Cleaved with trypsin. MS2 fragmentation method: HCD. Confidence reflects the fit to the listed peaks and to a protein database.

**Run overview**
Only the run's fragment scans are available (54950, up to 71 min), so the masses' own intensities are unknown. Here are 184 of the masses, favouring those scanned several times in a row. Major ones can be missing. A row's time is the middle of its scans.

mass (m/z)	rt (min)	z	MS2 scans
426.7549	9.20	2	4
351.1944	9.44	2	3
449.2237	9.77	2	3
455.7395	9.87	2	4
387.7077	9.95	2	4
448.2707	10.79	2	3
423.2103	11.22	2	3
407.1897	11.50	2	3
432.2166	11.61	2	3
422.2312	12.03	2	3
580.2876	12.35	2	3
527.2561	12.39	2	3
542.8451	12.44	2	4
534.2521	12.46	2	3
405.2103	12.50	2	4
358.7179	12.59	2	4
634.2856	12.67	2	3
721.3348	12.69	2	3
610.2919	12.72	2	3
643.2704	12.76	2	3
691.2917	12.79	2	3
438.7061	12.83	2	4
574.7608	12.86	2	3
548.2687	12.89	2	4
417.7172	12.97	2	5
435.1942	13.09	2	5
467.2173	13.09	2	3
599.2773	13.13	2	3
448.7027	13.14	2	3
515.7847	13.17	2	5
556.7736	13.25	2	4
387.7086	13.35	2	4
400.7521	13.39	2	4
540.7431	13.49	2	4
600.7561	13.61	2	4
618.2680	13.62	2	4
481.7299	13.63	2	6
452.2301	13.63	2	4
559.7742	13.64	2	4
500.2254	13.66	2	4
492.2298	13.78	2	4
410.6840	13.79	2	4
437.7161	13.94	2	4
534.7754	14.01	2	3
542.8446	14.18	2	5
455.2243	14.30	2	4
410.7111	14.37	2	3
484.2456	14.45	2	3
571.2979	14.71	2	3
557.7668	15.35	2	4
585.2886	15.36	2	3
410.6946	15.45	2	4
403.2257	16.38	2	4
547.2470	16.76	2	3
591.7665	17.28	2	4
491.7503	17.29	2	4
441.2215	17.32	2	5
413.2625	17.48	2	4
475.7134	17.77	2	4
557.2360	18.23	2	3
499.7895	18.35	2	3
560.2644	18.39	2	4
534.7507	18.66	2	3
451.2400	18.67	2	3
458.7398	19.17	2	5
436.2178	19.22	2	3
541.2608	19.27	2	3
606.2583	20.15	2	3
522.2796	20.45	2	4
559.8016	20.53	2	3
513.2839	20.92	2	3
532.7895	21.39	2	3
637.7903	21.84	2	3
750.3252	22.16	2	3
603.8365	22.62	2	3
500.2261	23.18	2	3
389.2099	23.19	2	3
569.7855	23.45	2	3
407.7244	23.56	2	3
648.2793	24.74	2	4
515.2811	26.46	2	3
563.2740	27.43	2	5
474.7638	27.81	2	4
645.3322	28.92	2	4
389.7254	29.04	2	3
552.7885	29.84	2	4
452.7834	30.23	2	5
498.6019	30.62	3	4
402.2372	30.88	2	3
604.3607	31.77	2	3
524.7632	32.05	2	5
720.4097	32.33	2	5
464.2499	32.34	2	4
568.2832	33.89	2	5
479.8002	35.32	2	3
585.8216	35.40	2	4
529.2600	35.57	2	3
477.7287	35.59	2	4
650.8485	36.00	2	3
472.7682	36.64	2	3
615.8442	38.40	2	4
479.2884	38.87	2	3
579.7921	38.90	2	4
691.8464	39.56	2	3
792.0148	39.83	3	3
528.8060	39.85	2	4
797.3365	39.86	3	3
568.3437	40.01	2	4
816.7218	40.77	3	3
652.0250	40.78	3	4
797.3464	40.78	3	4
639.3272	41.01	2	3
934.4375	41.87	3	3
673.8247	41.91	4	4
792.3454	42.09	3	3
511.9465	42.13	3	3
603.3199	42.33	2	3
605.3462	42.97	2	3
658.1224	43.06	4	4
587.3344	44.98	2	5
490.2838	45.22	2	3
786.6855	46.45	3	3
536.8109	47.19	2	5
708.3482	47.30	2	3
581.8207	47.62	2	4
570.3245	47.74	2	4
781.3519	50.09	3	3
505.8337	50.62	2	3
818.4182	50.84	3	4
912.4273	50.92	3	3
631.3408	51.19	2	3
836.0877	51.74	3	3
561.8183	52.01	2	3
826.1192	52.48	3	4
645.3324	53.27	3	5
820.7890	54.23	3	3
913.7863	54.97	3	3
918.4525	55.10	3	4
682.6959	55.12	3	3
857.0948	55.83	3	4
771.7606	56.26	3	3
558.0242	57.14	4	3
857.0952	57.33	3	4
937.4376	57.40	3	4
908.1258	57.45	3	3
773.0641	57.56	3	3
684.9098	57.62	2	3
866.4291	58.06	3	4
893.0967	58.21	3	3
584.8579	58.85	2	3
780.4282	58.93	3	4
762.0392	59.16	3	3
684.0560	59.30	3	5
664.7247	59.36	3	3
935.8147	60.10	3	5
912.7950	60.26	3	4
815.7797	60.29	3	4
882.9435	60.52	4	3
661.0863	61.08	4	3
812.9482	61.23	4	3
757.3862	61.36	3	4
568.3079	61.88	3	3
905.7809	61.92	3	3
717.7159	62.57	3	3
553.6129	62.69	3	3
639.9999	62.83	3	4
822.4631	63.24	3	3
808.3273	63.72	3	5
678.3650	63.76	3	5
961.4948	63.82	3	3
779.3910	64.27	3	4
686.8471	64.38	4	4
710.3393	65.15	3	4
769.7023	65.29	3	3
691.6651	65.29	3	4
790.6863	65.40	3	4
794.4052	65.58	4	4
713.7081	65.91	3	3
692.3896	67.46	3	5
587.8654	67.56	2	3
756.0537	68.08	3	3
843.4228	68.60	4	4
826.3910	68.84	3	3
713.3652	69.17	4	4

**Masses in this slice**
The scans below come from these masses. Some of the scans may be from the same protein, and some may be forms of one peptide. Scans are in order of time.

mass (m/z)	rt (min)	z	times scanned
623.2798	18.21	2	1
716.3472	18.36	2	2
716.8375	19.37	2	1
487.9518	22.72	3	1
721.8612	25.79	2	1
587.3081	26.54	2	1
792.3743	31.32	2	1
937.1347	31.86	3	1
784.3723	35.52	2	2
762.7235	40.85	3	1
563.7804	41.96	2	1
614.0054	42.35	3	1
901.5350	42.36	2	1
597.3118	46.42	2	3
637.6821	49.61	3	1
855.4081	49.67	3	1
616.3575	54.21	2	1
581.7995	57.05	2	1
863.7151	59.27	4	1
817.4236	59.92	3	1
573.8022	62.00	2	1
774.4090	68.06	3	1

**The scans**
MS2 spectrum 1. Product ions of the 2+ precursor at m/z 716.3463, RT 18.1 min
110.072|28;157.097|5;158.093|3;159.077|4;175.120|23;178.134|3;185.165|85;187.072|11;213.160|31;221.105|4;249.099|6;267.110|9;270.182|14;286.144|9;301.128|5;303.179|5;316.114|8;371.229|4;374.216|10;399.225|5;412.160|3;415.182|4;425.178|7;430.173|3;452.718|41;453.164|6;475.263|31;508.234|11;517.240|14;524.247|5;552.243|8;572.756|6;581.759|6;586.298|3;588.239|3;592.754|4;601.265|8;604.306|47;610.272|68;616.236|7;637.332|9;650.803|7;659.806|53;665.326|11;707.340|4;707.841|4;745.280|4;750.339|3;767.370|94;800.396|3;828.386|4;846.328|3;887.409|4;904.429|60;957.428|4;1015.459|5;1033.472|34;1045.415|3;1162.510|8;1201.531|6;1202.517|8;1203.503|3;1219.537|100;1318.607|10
Fragment matches: y1 +R at 175.120, y2 +Q at 303.179, y3 +A at 374.216, y4 +T at 475.263, y5 +E at 604.306, y6 +Y at 767.370, y7 +H at 904.429, y7++ at 452.718, y8 +E at 1033.472, y8++ at 517.240, y9 +E at 1162.510, y9++ at 581.759, y10 +G at 1219.537, y10++ at 610.272, y11 +V at 1318.607, y11++ at 659.806, b2 +IV at 213.160, b3 +G at 270.182, b4 +E at 399.225, b6 +EH at 665.326, b7 +Y at 828.386, b8 +E at 957.428, y1-NH3 at 158.093, y5-H2O at 586.298, y6-NH3 at 750.339, y7-NH3 at 887.409, y8-H2O at 1015.459, y8-H2O++ at 508.234, y9-H2O++ at 572.756, y10-H2O at 1201.531, y10-NH3 at 1202.517, y10-H2O++ at 601.265, y11-H2O++ at 650.803, a2 at 185.165, a4 at 371.229, a6 at 637.332, a7 at 800.396, precursor-H2O++ at 707.340, precursor-NH3++ at 707.841, internal VG at 157.097, internal GE-CO at 159.077, internal GE at 187.072, internal EH-H2O at 249.099, internal EH at 267.110, internal HY at 301.128, internal GEE at 316.114, internal EHY-H2O at 412.160, internal VGEE at 415.182, internal EHY at 430.173, Imm-H at 110.072
Hits:
1. IVGEEHYETAQR: 99%

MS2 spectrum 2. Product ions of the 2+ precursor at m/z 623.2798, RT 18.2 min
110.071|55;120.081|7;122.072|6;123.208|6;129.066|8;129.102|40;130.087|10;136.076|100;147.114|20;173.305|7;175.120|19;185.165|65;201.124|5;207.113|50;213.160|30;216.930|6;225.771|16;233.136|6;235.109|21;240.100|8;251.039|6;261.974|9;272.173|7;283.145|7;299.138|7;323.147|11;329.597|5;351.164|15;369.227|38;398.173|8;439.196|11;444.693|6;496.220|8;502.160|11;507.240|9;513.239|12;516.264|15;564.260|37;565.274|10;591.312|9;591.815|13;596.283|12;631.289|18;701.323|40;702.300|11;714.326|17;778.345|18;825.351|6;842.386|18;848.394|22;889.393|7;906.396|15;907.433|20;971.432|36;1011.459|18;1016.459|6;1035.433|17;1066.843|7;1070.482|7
Fragment matches: y1 +K at 147.114, y5 at 507.240, y6 +G at 564.260, y7 +H at 701.323, y7++ at 351.164, y8 +F at 848.394, y9 +Y at 1011.459, b2 +AY at 235.109, b3 +Y at 398.173, y1-H2O at 129.102, y1-NH3 at 130.087, a2 at 207.113, Imm-H at 110.071, Imm-F at 120.081, Imm-Y at 136.076
Hits:
1. AYYFHGSSGEK: 99%

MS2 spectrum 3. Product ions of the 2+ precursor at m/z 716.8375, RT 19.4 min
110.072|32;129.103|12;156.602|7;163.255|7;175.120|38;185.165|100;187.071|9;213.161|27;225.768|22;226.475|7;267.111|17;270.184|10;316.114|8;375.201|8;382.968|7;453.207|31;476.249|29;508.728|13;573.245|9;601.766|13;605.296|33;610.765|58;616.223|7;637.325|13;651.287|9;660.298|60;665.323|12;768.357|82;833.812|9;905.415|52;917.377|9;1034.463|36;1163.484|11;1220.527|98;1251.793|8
Compared with scan 1, the neutral mass is about 0.98 Da heavier. Recurring here: scan 1's b2, b3, b6 and y1. Moved by the same mass: scan 1's y3 to 375.201, y4 to 476.249, y5 to 605.296, y6 to 768.357, y7 to 905.415.
Fragment matches: y1 +R at 175.120, y3 +AQ(+0.98) at 375.201, y4 +T at 476.249, y5 +E at 605.296, y6 +Y at 768.357, y7 +H at 905.415, y7++ at 453.207, y8 +E at 1034.463, y10 +GE at 1220.527, y10++ at 610.765, y11++ +V at 660.298, b2 +IV at 213.161, b3 +G at 270.184, b6 +EEH at 665.323, y8-H2O++ at 508.728, y9-H2O++ at 573.245, y10-H2O++ at 601.766, y11-H2O++ at 651.287, a2 at 185.165, internal GE at 187.071, internal EH at 267.111, internal GEE at 316.114, Imm-H at 110.072
Hits:
1. IVGEEHYETAQ(+0.98)R: 98%

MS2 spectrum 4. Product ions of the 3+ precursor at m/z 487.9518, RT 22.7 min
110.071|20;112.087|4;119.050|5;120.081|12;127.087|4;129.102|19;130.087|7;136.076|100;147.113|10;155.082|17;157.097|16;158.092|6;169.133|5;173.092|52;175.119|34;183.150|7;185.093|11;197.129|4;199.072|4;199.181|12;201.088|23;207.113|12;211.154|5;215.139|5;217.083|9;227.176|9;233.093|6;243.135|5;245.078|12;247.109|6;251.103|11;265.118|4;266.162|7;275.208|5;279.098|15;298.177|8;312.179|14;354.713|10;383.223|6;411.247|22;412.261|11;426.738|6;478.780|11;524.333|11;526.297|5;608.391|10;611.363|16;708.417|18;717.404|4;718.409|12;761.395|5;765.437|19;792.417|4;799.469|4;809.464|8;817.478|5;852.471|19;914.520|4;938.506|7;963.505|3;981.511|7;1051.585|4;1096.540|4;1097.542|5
Fragment matches: y1 +K at 147.113, y2 +K at 275.208, y5 +PVH at 608.391, y7 +SN at 809.464, y8 +E at 938.506, y9 +L at 1051.585, y9++ at 526.297, b2 +SP at 185.093, b3 +L at 298.177, y1-H2O at 129.102, y1-NH3 at 130.087, a2 at 157.097, Imm-H at 110.071
Hits:
1. SPLLLESNPVHKK: 99%
Likely co-fragmented peptide: AEYDESGPSIVHR/3 at m/z 487.23, with y1 at 175.119, b2 at 201.088, y2 at 312.179, y3 at 411.247, y4 at 524.333, y5 at 611.363, y6 at 708.417, y7 at 765.437, y8 at 852.471, y9 at 981.511, y10 at 1096.540

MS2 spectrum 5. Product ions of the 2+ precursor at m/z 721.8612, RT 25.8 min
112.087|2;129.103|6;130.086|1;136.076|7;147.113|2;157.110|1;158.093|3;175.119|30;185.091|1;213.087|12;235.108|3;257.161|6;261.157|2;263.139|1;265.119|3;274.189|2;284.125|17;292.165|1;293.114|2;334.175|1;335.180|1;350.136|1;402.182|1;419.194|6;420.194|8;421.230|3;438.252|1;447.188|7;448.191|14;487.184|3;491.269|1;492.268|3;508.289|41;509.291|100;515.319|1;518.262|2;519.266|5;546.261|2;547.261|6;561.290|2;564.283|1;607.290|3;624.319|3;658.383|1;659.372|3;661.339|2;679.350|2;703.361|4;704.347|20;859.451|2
Fragment matches: y1 +K at 147.113, y2 +N at 261.157, y7 at 859.451, b2 +YE at 293.114, y1-H2O at 129.103, y1-NH3 at 130.086, y7-H2O++ at 421.230, a2 at 265.119, Imm-Y at 136.076
Hits:
1. YEYKEQDLLNK: 50%
2. something unlisted: 50%

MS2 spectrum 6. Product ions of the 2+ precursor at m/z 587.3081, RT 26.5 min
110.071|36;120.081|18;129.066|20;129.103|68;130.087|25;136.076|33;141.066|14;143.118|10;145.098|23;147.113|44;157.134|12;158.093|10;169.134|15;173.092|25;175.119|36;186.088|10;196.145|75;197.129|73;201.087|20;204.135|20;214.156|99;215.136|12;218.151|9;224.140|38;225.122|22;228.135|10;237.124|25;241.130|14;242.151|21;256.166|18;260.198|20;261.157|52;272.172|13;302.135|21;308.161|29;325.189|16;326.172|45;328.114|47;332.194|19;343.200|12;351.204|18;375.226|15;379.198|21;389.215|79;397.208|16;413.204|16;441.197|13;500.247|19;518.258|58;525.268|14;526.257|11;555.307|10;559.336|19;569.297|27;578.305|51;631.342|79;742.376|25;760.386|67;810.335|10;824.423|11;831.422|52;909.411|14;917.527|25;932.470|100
Fragment matches: y1 +K at 147.113, y2 +G at 204.135, y3 +G at 261.157, y4 +A at 332.194, y5 +G at 389.215, y6 +E at 518.258, y7 +L at 631.342, y8 +E at 760.386, y9 +A at 831.422, y10 +T at 932.470, b2 +QL at 242.151, b3 +T at 343.200, y1-H2O at 129.103, y1-NH3 at 130.087, y6-H2O at 500.247, y8-H2O at 742.376, b2-H2O at 224.140, b2-NH3 at 225.122, b3-H2O at 325.189, b3-NH3 at 326.172, b4-NH3 at 397.208, b5-H2O at 525.268, b5-NH3 at 526.257, b8-H2O at 824.423, a2 at 214.156, precursor-H2O++ at 578.305, internal GA at 129.066, internal TA-CO at 145.098, internal TA at 173.092, internal GAG at 186.088, internal AE at 201.087, internal TAE at 302.135
Hits:
1. QLTAELEGAGGK: 99%

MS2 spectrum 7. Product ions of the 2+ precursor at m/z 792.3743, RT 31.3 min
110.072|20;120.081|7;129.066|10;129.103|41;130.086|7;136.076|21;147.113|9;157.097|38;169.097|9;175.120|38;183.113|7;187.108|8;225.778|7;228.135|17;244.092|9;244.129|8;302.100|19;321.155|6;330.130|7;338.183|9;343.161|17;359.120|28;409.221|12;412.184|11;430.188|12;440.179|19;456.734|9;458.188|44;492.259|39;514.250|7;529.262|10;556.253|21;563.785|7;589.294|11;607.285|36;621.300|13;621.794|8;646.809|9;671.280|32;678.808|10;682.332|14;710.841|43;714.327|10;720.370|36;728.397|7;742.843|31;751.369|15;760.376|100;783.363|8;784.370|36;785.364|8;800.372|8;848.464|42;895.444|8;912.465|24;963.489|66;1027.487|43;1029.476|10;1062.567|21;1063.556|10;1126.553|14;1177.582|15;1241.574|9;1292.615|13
Fragment matches: y1 +R at 175.120, y2 +Y at 338.183, y3 +A at 409.221, y4 +M(+15.99) at 556.253, y5 +D at 671.280, y6 +I at 784.370, y7 +K at 912.465, y7++ at 456.734, y8 +D at 1027.487, y8++ at 514.250, y9 +V at 1126.553, y9++ at 563.785, y10 +D at 1241.574, y10++ at 621.300, y11++ +D at 678.808, y12++ +A at 714.327, y13++ +G at 742.843, b2 +VG at 157.097, b3 +A at 228.135, b4 +D at 343.161, b5 +D at 458.188, b8 +VDK at 800.372, y2-NH3 at 321.155, y4-CH4SO at 492.259, y5-CH4SO at 607.285, y6-CH4SO at 720.370, y7-CH4SO at 848.464, y8-CH4SO at 963.489, y10-CH4SO at 1177.582, y10-CH4SO++ at 589.294, y11-CH4SO at 1292.615, y11-CH4SO++ at 646.809, y12-CH4SO++ at 682.332, y13-CH4SO++ at 710.841, b5-H2O at 440.179, b9-H2O at 895.444, a2 at 129.103, precursor-CH4SO++ at 760.376, precursor-H2O++ at 783.363, internal GA at 129.066, internal GAD at 244.092, internal DK at 244.129, internal ADD at 302.100, internal DDV at 330.130, internal GADD at 359.120, Imm-Y at 136.076
Hits:
1. VGADDVDKIDM(+15.99)AYR: 99%

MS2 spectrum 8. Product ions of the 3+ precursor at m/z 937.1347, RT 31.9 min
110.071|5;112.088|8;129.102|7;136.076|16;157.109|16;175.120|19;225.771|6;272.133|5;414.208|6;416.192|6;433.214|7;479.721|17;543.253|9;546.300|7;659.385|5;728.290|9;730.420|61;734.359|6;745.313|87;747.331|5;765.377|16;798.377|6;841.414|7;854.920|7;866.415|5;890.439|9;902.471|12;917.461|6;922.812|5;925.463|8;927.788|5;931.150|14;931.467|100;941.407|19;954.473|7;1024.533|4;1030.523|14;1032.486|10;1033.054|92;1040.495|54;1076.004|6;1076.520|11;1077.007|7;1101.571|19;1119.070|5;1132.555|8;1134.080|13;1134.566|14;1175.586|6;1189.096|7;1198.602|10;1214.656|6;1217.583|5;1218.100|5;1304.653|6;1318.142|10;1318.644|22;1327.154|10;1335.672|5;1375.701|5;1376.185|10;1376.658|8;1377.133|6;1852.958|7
Fragment matches: y1 +R at 175.120, y20++ at 1033.054, y22++ +SD at 1134.080, y23++ +E at 1198.602, y25++ +QE at 1327.154, b3 +RQE at 414.208, b4 +E at 543.253, b4++ at 272.133, b6 +SD at 745.313, b8++ +GR at 479.721, b25++ at 1318.142, y1-H2O at 157.109, y20-NH3++ at 1024.533, y25-NH3++ at 1318.644, b6-NH3 at 728.290, b8-NH3 at 941.407, precursor-NH3+++ at 931.467, internal SDGR at 416.192, Imm-R-NH3 at 112.088
Hits:
1. RQEESDGRPVQGNQLAQGDATLGINR: 60%
2. something unlisted: 40%

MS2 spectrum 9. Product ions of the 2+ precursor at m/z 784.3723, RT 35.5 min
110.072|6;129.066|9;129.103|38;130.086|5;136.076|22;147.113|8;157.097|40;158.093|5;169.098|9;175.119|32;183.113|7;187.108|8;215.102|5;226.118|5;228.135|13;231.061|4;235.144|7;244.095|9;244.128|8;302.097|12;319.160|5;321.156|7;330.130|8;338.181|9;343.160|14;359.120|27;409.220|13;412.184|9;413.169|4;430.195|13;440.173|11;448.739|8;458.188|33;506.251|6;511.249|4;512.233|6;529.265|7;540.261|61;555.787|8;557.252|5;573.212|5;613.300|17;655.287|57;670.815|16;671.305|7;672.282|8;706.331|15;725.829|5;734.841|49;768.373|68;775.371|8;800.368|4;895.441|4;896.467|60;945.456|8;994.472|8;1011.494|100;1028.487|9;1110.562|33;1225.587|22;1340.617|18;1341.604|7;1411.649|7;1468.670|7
Compared with scan 7, the neutral mass is about 16.00 Da lighter. The peaks in common include scan 7's b2, b3, b4, b5, y1, y2 and y3. Shifted by that mass, divided by the ion's charge: that scan's y4 to 540.261, y5 to 655.287, y6 to 768.373, y7 to 896.467, y7++ to 448.739.
Fragment matches: y1 +R at 175.119, y2 +Y at 338.181, y3 +A at 409.220, y4 +M at 540.261, y5 +D at 655.287, y6 +I at 768.373, y7 +K at 896.467, y7++ at 448.739, y8 +D at 1011.494, y8++ at 506.251, y9 +V at 1110.562, y9++ at 555.787, y10 +D at 1225.587, y10++ at 613.300, y11 +D at 1340.617, y11++ at 670.815, y12 +A at 1411.649, y12++ at 706.331, y13 +G at 1468.670, y13++ at 734.841, b2 +VG at 157.097, b3 +A at 228.135, b4 +D at 343.160, b5 +D at 458.188, b6 +V at 557.252, b7 +D at 672.282, b10 +KID at 1028.487, y1-NH3 at 158.093, y2-NH3 at 321.156, y8-NH3 at 994.472, a2 at 129.103, a5 at 430.195, a6 at 529.265, precursor-H2O++ at 775.371, internal GA at 129.066, internal DV-CO at 187.108, internal DV at 215.102, internal DD at 231.061, internal GAD at 244.095, internal DK at 244.128, internal ADD at 302.097, internal DDV at 330.130, internal GADD at 359.120, Imm-Y at 136.076
Hits:
1. VGADDVDKIDMAYR: 99%

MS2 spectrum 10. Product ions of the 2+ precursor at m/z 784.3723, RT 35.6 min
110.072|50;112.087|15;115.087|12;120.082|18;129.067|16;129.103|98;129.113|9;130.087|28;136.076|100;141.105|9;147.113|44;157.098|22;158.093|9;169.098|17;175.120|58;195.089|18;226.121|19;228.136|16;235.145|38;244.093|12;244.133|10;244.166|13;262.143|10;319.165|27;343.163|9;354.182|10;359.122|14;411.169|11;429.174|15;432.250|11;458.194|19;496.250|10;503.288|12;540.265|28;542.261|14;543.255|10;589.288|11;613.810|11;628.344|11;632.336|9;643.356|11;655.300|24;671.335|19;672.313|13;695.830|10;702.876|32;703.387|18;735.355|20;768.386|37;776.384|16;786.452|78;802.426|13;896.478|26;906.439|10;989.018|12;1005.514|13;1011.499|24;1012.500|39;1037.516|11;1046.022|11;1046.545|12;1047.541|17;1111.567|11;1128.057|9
Same precursor as scan 9 and at about the same time. The peaks in common include that scan's b4, b5, y1, y4, y5, y6, y7 and y8.
Fragment matches: y1 +R at 175.120, y4 +MAY at 540.265, y5 +D at 655.300, y6 +I at 768.386, y7 +K at 896.478, y8 +D at 1011.499, b2 +VG at 157.098, b3 +A at 228.136, b4 +D at 343.163, b5 +D at 458.194, y1-NH3 at 158.093, a2 at 129.103, internal GAD at 244.093, internal GADD at 359.122, Imm-R-NH3 at 112.087, Imm-R at 129.113, Imm-Y at 136.076
Hits:
1. VGADDVDKIDMAYR: 99%

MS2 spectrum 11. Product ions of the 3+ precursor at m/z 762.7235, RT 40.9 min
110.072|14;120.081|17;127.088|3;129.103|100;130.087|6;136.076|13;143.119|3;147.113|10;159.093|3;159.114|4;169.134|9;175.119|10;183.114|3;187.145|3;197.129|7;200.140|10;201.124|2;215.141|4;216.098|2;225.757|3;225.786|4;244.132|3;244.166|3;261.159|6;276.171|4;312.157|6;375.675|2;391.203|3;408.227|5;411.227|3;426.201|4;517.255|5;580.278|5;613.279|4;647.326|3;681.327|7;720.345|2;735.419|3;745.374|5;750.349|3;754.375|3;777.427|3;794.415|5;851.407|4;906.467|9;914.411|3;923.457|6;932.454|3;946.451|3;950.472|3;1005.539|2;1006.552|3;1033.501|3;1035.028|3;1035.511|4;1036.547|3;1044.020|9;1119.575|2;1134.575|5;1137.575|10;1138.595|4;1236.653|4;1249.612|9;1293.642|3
Fragment matches: y1 +K at 147.113, y2 +N at 261.159, y3 +F at 408.227, y5 +GD at 580.278, y6 +T at 681.327, y7 +L at 794.415, y8 +E at 923.457, y9 +L at 1036.547, y10 +T at 1137.575, y11 +V at 1236.653, y19++ at 1044.020, b2 +AK at 200.140, y1-H2O at 129.103, y1-NH3 at 130.087, y2-NH3 at 244.132, y3-NH3 at 391.203, y10-H2O at 1119.575, y19-H2O++ at 1035.028, y19-NH3++ at 1035.511, b2-NH3 at 183.114, b9-NH3 at 932.454, b10-NH3 at 1033.501, b10-NH3++ at 517.255, internal PVD at 312.157, internal PVDV at 411.227, Imm-H at 110.072, Imm-F at 120.081
Hits:
1. AKPVDVSDHTVTLELTGDFNK: 99%

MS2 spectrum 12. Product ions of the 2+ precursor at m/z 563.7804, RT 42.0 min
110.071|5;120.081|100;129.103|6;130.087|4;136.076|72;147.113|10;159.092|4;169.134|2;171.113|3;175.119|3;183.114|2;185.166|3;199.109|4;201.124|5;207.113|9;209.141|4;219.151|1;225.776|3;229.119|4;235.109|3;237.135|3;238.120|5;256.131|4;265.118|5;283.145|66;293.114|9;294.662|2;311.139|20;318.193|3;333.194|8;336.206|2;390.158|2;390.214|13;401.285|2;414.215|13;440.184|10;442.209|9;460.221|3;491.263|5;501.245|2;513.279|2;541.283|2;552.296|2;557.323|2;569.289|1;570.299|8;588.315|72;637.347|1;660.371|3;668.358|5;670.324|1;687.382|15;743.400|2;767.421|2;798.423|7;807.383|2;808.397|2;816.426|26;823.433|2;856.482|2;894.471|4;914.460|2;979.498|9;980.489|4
Fragment matches: y1 +K at 147.113, y2 +W at 333.194, y3 +G at 390.214, y4 +T at 491.263, y5 +P at 588.315, y5++ at 294.662, y6 +V at 687.382, y7 +E at 816.426, y8 +Y at 979.498, b2 +FY at 311.139, b3 +E at 440.184, y1-H2O at 129.103, y1-NH3 at 130.087, y5-H2O at 570.299, y7-H2O at 798.423, a2 at 283.145, internal PT-CO at 171.113, internal PT at 199.109, internal EV-CO at 201.124, internal EV at 229.119, internal PTG-H2O at 238.120, internal PTG at 256.131, internal YE-CO at 265.118, internal YE at 293.114, internal PTGW at 442.209, Imm-F at 120.081, Imm-Y at 136.076, Imm-W at 159.092
Hits:
1. FYEVPTGWK: 99%

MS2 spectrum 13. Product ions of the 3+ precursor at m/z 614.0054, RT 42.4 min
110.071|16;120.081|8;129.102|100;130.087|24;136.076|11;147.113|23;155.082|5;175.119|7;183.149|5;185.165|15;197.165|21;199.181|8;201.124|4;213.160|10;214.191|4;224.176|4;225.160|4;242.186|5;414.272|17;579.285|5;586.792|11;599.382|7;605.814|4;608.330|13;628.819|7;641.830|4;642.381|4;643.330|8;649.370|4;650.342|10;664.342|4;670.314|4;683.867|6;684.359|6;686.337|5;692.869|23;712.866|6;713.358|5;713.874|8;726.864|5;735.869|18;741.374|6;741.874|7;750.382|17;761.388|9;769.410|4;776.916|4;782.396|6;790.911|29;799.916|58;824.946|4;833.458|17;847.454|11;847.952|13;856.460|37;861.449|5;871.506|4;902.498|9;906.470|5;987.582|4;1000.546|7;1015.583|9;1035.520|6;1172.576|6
Fragment matches: y1 +K at 147.113, y4 +PGI at 414.272, y9 at 1035.520, y10 +H at 1172.576, y10++ at 586.792, y11++ +L at 643.330, y12++ +V at 692.869, y13++ +D at 750.382, y14++ +V at 799.916, y15++ +I at 856.460, b2 +KI at 242.186, b11++ at 664.342, b12++ +V at 713.874, b14++ +PG at 790.911, b15++ +I at 847.454, y1-H2O at 129.102, y1-NH3 at 130.087, y12-H2O++ at 683.867, y12-NH3++ at 684.359, y13-H2O++ at 741.374, y13-NH3++ at 741.874, y15-NH3++ at 847.952, b2-H2O at 224.176, b2-NH3 at 225.160, b14-NH3++ at 782.396, a2 at 214.191, precursor-NH3+++ at 608.330, internal PG at 155.082, internal IV-CO at 185.165, internal IV at 213.160, Imm-H at 110.071
Hits:
1. KIVDVLHEQNIVPGIK with a calcium ion in place of two protons (+37.947 Da) (unlocalised): 90%

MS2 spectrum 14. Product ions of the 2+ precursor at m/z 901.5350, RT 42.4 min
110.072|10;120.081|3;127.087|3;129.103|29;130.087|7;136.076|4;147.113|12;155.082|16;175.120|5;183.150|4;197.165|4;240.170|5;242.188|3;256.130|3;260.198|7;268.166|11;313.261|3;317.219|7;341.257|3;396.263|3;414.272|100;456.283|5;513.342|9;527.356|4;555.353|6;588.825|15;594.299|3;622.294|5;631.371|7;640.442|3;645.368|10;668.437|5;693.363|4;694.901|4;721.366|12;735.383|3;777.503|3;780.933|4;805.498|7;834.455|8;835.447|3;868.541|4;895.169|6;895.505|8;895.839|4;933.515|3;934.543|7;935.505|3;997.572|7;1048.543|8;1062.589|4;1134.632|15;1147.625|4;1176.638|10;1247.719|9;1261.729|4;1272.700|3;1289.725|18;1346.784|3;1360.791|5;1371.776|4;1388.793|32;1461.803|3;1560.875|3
Compared with scan 13, the neutral mass is about 37.94 Da lighter. Recurring here: scan 13's b2, y1 and y4. Moved by the same mass, divided by the ion's charge: that scan's b11++ to 645.368, b12++ to 694.901, y9 to 997.572, y10 to 1134.632.
Fragment matches: y1 +K at 147.113, y2 +I at 260.198, y3 +G at 317.219, y4 +P at 414.272, y5 +V at 513.342, y9 at 997.572, y10 +H at 1134.632, y11 +L at 1247.719, y12 +V at 1346.784, y13 +D at 1461.803, y14 +V at 1560.875, b2 +KI at 242.188, b3 +V at 341.257, b4 +D at 456.283, b5 +V at 555.353, b6 +L at 668.437, b7 +H at 805.498, b8 +E at 934.543, b9 +Q at 1062.589, b10 +N at 1176.638, b10++ at 588.825, b11 +I at 1289.725, b11++ at 645.368, b12 +V at 1388.793, b12++ at 694.901, y1-H2O at 129.103, y1-NH3 at 130.087, y4-H2O at 396.263, b11-NH3 at 1272.700, b12-NH3 at 1371.776, a3 at 313.261, a5 at 527.356, a6 at 640.442, a7 at 777.503, a11 at 1261.729, internal PG-CO at 127.087, internal PG at 155.082, internal PGI at 268.166, Imm-H at 110.072
Hits:
1. KIVDVLHEQNIVPGIK: 90%

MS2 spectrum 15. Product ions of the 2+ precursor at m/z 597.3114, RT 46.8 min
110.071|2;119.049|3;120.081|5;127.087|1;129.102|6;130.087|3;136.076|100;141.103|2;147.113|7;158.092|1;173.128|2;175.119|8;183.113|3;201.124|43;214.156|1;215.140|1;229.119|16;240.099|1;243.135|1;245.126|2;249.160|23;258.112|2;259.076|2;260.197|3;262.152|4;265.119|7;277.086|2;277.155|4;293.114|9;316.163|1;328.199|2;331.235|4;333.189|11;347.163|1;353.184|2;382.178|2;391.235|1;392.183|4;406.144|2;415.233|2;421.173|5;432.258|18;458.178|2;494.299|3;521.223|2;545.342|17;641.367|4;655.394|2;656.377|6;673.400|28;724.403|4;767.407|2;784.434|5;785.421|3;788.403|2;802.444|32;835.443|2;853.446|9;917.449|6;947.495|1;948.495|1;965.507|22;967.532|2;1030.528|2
Fragment matches: y1 +R at 175.119, y2 +S at 262.152, y3 +A at 333.189, y4 +V at 432.258, y5 +I at 545.342, y6 +Q at 673.400, y7 +E at 802.444, y8 +Y at 965.507, b2 +DL at 229.119, b3 +Y at 392.183, b4 +E at 521.223, y1-NH3 at 158.092, y2-NH3 at 245.126, y3-NH3 at 316.163, y4-NH3 at 415.233, y6-H2O at 655.394, y6-NH3 at 656.377, y6-H2O++ at 328.199, y7-H2O at 784.434, y7-NH3 at 785.421, y8-H2O at 947.495, a2 at 201.124, internal YE-CO at 265.119, internal YE at 293.114, internal YEQ at 421.173, Imm-Y at 136.076, y8-H2O 13C at 948.495
Hits:
1. DLYEQIVASR: 99%
Likely co-fragmented peptide: YLEM(+15.99)FYALK/2 at m/z 597.30, with y1 at 147.113, y2 at 260.197, b2 at 277.155, y3 at 331.235, y4 at 494.299, y5 at 641.367, y6 at 788.403, y7 at 917.449, y8 at 1030.528

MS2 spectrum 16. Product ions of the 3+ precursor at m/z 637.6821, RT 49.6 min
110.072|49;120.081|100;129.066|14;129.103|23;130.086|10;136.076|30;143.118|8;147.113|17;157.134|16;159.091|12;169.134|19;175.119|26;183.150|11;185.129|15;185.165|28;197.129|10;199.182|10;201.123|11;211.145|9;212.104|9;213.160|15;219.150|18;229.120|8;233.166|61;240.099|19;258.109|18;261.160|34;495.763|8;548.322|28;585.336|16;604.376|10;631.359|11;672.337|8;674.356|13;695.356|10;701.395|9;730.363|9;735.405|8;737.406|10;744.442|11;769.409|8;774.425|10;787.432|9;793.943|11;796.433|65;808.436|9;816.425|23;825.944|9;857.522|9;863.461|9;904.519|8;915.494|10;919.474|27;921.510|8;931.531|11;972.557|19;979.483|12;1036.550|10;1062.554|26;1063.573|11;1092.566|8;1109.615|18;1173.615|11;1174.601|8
Fragment matches: y1 +R at 175.119, y4 +PYL at 548.322, y5 +M(+15.99) at 695.356, y6 +L at 808.436, y8 +DI at 1036.550, y9 +H at 1173.615, y12++ +LNH at 769.409, y13++ +I at 825.944, b2 +LF at 261.160, b8++ at 495.763, y5-CH4SO at 631.359, y6-CH4SO at 744.442, y7-CH4SO at 857.522, y8-CH4SO at 972.557, y9-CH4SO at 1109.615, y12-CH4SO++ at 737.406, y13-CH4SO++ at 793.943, a2 at 233.166, Imm-H at 110.072, Imm-F at 120.081, Imm-Y at 136.076
Hits:
1. LFILNHHDILM(+15.99)PYLR: 99%

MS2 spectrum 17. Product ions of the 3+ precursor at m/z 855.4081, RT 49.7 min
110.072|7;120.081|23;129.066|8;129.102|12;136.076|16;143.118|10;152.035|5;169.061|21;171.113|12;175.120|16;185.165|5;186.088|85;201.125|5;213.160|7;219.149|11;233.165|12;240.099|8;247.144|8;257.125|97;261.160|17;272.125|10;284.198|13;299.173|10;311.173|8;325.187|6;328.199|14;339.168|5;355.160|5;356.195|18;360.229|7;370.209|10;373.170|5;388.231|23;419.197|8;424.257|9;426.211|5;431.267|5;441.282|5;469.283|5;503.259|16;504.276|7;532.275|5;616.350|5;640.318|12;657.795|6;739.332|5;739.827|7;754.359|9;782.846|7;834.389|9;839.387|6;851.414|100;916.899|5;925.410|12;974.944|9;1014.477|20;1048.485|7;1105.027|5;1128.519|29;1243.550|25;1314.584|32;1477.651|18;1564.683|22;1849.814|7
Fragment matches: y1 +R at 175.120, y3 +NV at 388.231, y4 +D at 503.259, y5 +H at 640.318, y6 +N at 754.359, y7 +P at 851.414, y7++ at 426.211, y8 +Y at 1014.477, y9 +N at 1128.519, y10 +D at 1243.550, y11 +A at 1314.584, y11++ at 657.795, y12 +Y at 1477.651, y12++ at 739.332, y13 +S at 1564.683, y13++ at 782.846, y14++ +L at 839.387, y16 +GD at 1849.814, y16++ at 925.410, y17++ +V at 974.944, y18++ +F at 1048.485, y19++ +L at 1105.027, b2 +GQ at 186.088, b3 +A at 257.125, b4 +V at 356.195, b5 +L at 469.283, b6 +F at 616.350, y7-NH3 at 834.389, y16-NH3++ at 916.899, b2-NH3 at 169.061, b3-NH3 at 240.099, b4-NH3 at 339.168, a4 at 328.199, a5 at 441.282, internal AV-CO at 143.118, internal AV at 171.113, internal VL-CO at 185.165, internal LS at 201.125, internal VL at 213.160, internal FV-CO at 219.149, internal LF-CO at 233.165, internal FV at 247.144, internal LF at 261.160, internal VGD at 272.125, internal AVL at 284.198, internal QAV at 299.173, internal VLF at 360.229, internal GDLS at 373.170, internal FVGD at 419.197, internal AVLF at 431.267, Imm-H at 110.072, Imm-F at 120.081, Imm-Y at 136.076, y12++ 13C at 739.827
Hits:
1. GQAVLFVGDLSYADNYPNHDNVR: 99%

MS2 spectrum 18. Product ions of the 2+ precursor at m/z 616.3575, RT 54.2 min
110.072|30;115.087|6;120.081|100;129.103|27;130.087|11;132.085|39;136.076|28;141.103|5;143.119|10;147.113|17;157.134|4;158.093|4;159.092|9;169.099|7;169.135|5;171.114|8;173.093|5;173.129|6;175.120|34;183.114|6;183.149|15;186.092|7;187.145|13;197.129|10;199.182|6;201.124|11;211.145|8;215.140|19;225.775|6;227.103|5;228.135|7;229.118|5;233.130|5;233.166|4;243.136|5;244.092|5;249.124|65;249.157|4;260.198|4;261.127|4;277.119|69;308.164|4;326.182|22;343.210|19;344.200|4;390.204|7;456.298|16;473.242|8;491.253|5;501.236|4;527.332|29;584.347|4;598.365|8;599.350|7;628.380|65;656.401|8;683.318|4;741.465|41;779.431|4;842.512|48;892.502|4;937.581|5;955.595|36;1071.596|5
Fragment matches: y1 +R at 175.120, y3 +PA at 343.210, y4 +L at 456.298, y5 +A at 527.332, y6 +T at 628.380, y7 +L at 741.465, y8 +T at 842.512, y9 +L at 955.595, b2 +FE at 277.119, b3 +L at 390.204, b4 +T at 491.253, y1-NH3 at 158.093, y3-NH3 at 326.182, y9-H2O at 937.581, b4-H2O at 473.242, a2 at 249.124, internal PA-CO at 141.103, internal PA at 169.099, internal TA at 173.093, internal LP-CO at 183.149, internal LT-CO at 187.145, internal LT-H2O at 197.129, internal LP at 211.145, internal LT at 215.140, internal EL at 243.136, Imm-F at 120.081
Hits:
1. FELTLTALPAR: 99%

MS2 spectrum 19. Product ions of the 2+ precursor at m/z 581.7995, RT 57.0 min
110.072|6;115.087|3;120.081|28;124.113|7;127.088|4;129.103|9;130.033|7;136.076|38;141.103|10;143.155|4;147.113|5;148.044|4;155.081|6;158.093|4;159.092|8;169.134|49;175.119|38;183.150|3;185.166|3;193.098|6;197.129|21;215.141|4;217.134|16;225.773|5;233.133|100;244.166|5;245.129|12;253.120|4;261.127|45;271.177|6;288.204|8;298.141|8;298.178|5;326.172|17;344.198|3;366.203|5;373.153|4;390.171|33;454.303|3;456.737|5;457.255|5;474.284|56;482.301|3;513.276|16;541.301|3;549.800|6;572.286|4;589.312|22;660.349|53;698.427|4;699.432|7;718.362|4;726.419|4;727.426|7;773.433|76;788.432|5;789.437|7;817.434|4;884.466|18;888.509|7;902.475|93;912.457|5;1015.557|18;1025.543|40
Fragment matches: y1 +R at 175.119, y2 +L at 288.204, y3 +W at 474.284, y4 +D at 589.312, y5 +A at 660.349, y6 +L at 773.433, y7 +E at 902.475, y8 +L at 1015.557, b2 +M(+15.99)L at 261.127, b3 +E at 390.171, y1-NH3 at 158.093, y2-NH3 at 271.177, y3-NH3 at 457.255, y4-NH3 at 572.286, y7-H2O at 884.466, b2-CH4SO at 197.129, b3-CH4SO at 326.172, a2 at 233.133, precursor-CH4SO++ at 549.800, internal ADW at 373.153, Imm-W at 159.092
Hits:
1. M(+15.99)LELADWLR: 99%

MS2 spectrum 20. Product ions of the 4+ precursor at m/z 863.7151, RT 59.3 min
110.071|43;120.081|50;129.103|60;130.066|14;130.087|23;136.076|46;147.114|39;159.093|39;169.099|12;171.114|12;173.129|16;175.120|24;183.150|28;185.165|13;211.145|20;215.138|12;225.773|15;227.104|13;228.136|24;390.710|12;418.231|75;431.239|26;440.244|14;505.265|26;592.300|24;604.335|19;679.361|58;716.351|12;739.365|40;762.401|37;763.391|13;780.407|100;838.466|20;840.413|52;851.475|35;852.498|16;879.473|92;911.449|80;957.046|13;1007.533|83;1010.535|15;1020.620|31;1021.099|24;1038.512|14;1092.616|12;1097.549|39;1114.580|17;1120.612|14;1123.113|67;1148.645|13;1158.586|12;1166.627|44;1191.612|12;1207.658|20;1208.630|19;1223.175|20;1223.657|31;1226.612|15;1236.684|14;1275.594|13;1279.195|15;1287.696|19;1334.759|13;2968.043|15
Fragment matches: y1 +K at 147.114, y4 +PSS at 418.231, y5 +S at 505.265, y6 +S at 592.300, y7 +F at 739.365, y8 +T at 840.413, y9 +A at 911.449, y10 +V at 1010.535, y11 +S at 1097.549, y12 +E at 1226.612, y20++ at 1123.113, y21++ +S at 1166.627, y22++ +L at 1223.175, b5 at 679.361, b6 +T at 780.407, b6++ at 390.710, b7 +V at 879.473, b7++ at 440.244, b8 +Q at 1007.533, b9 +L at 1120.612, b10 +S at 1207.658, b10++ at 604.335, b14++ at 851.475, y1-H2O at 129.103, y1-NH3 at 130.087, y20-NH3++ at 1114.580, b6-H2O at 762.401, b6-NH3 at 763.391, b7-H2O++ at 431.239, b11-NH3 at 1287.696, internal VA at 171.114, internal PL-CO at 183.150, internal PL at 211.145, internal VQ at 228.136, Imm-F at 120.081, Imm-W at 159.093
Hits:
1. RFFIDTVQLSPLQRPIKWESVATFSSPSSK: 99%

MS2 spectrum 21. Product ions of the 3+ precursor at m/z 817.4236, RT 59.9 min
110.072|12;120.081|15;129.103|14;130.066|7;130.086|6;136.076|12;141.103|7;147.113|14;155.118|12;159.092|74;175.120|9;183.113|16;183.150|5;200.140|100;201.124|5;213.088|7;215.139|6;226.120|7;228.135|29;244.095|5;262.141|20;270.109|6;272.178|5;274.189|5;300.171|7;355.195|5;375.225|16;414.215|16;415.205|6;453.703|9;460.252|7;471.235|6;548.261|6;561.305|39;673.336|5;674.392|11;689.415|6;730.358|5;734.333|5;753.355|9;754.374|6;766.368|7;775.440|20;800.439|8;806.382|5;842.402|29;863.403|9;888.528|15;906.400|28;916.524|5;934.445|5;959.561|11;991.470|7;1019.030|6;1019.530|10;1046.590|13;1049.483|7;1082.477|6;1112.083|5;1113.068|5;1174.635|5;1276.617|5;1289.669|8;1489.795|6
Fragment matches: y1 +K at 147.113, y2 +D at 262.141, y3 +L at 375.225, y4 +W at 561.305, y5 +I at 674.392, y6 +T at 775.440, y7 +L at 888.528, y8 +A at 959.561, y9 +S at 1046.590, y11 +DQ at 1289.669, y13 +SL at 1489.795, y18++ at 1019.030, b2 +NL at 228.135, b3 +W at 414.215, b4 +G at 471.235, b11 at 1276.617, y1-H2O at 129.103, y1-NH3 at 130.086, a2 at 200.140, internal SL-H2O at 183.113, internal SL at 201.124, internal LT at 215.139, internal PQ at 226.120, internal DQ at 244.095, internal LW-CO at 272.178, internal LW at 300.171, Imm-H at 110.072, Imm-W at 159.092, y18++ 13C at 1019.530
Hits:
1. NLWGPQHQSLDQSALTIWLDK: 99%

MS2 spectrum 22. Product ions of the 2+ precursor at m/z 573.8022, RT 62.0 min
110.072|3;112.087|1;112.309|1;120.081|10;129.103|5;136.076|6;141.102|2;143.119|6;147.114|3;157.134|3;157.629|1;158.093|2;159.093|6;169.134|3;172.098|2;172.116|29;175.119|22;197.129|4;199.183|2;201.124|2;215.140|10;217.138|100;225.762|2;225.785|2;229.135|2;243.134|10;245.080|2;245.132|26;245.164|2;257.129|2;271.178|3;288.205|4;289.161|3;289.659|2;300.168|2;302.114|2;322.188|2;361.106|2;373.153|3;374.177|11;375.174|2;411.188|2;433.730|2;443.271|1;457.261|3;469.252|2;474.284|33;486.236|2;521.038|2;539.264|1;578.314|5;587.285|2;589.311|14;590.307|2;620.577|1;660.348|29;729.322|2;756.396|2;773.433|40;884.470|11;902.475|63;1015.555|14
Compared with scan 19, the neutral mass is about 15.99 Da lighter. Recurring here: scan 19's y1, y2, y3, y4, y5, y6, y7 and y8. Moved by the same mass: that scan's b2 to 245.132, b3 to 374.177.
Fragment matches: y1 +R at 175.119, y2 +L at 288.205, y3 +W at 474.284, y4 +D at 589.311, y5 +A at 660.348, y6 +L at 773.433, y7 +E at 902.475, y8 +L at 1015.555, b2 +ML at 245.132, b3 +E at 374.177, y1-NH3 at 158.093, y2-NH3 at 271.178, y3-NH3 at 457.261, y7-H2O at 884.470, b4-H2O at 469.252, a2 at 217.138, internal LE-CO at 215.140, internal LE at 243.134, internal DW at 302.114, internal ADW at 373.153, internal LADW at 486.236, Imm-R-NH3 at 112.087, Imm-W at 159.093
Hits:
1. MLELADWLR: 99%

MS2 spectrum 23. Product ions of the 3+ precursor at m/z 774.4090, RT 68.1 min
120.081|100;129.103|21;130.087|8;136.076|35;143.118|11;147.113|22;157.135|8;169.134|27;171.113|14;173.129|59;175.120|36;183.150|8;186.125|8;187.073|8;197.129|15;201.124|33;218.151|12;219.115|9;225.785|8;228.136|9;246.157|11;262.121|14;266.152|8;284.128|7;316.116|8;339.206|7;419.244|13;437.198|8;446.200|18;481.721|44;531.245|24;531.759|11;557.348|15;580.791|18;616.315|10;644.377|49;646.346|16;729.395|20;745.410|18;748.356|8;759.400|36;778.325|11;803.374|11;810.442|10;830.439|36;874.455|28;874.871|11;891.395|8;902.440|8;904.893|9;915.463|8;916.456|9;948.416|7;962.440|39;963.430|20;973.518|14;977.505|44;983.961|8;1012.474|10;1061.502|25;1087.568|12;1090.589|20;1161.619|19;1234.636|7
Fragment matches: y1 +R at 175.120, y6 at 644.377, y7 +D at 759.400, y8 +A at 830.439, y9 +F at 977.505, y10 +L at 1090.589, y11 +A at 1161.619, y21++ at 1087.568, b8 at 891.395, b9 +A at 962.440, b10 +V at 1061.502, y3-H2O++ at 186.125, Imm-F at 120.081
Hits:
1. M(+15.99)PDVAM(+15.99)TLAVVALFADGPTTIR: 90%

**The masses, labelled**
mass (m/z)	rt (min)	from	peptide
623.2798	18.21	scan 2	AYYFHGSSGEK
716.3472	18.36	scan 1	IVGEEHYETAQR
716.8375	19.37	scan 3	IVGEEHYETAQ(+0.98)R
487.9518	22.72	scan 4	SPLLLESNPVHKK
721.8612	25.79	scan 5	YEYKEQDLLNK (uncertain)
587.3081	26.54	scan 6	QLTAELEGAGGK
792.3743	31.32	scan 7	VGADDVDKIDM(+15.99)AYR
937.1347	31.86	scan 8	RQEESDGRPVQGNQLAQGDATLGINR (uncertain)
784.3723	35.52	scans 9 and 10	VGADDVDKIDMAYR
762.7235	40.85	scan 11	AKPVDVSDHTVTLELTGDFNK
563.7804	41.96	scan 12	FYEVPTGWK
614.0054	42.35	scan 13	KIVDVLHEQNIVPGIK, carrying a calcium ion in place of two protons (+37.947 Da) at an undetermined site
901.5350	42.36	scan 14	KIVDVLHEQNIVPGIK
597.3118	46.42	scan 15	DLYEQIVASR
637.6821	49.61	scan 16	LFILNHHDILM(+15.99)PYLR
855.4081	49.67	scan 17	GQAVLFVGDLSYADNYPNHDNVR
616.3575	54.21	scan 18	FELTLTALPAR
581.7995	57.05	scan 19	M(+15.99)LELADWLR
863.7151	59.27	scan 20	RFFIDTVQLSPLQRPIKWESVATFSSPSSK
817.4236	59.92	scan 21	NLWGPQHQSLDQSALTIWLDK
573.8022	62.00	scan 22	MLELADWLR
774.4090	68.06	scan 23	M(+15.99)PDVAM(+15.99)TLAVVALFADGPTTIR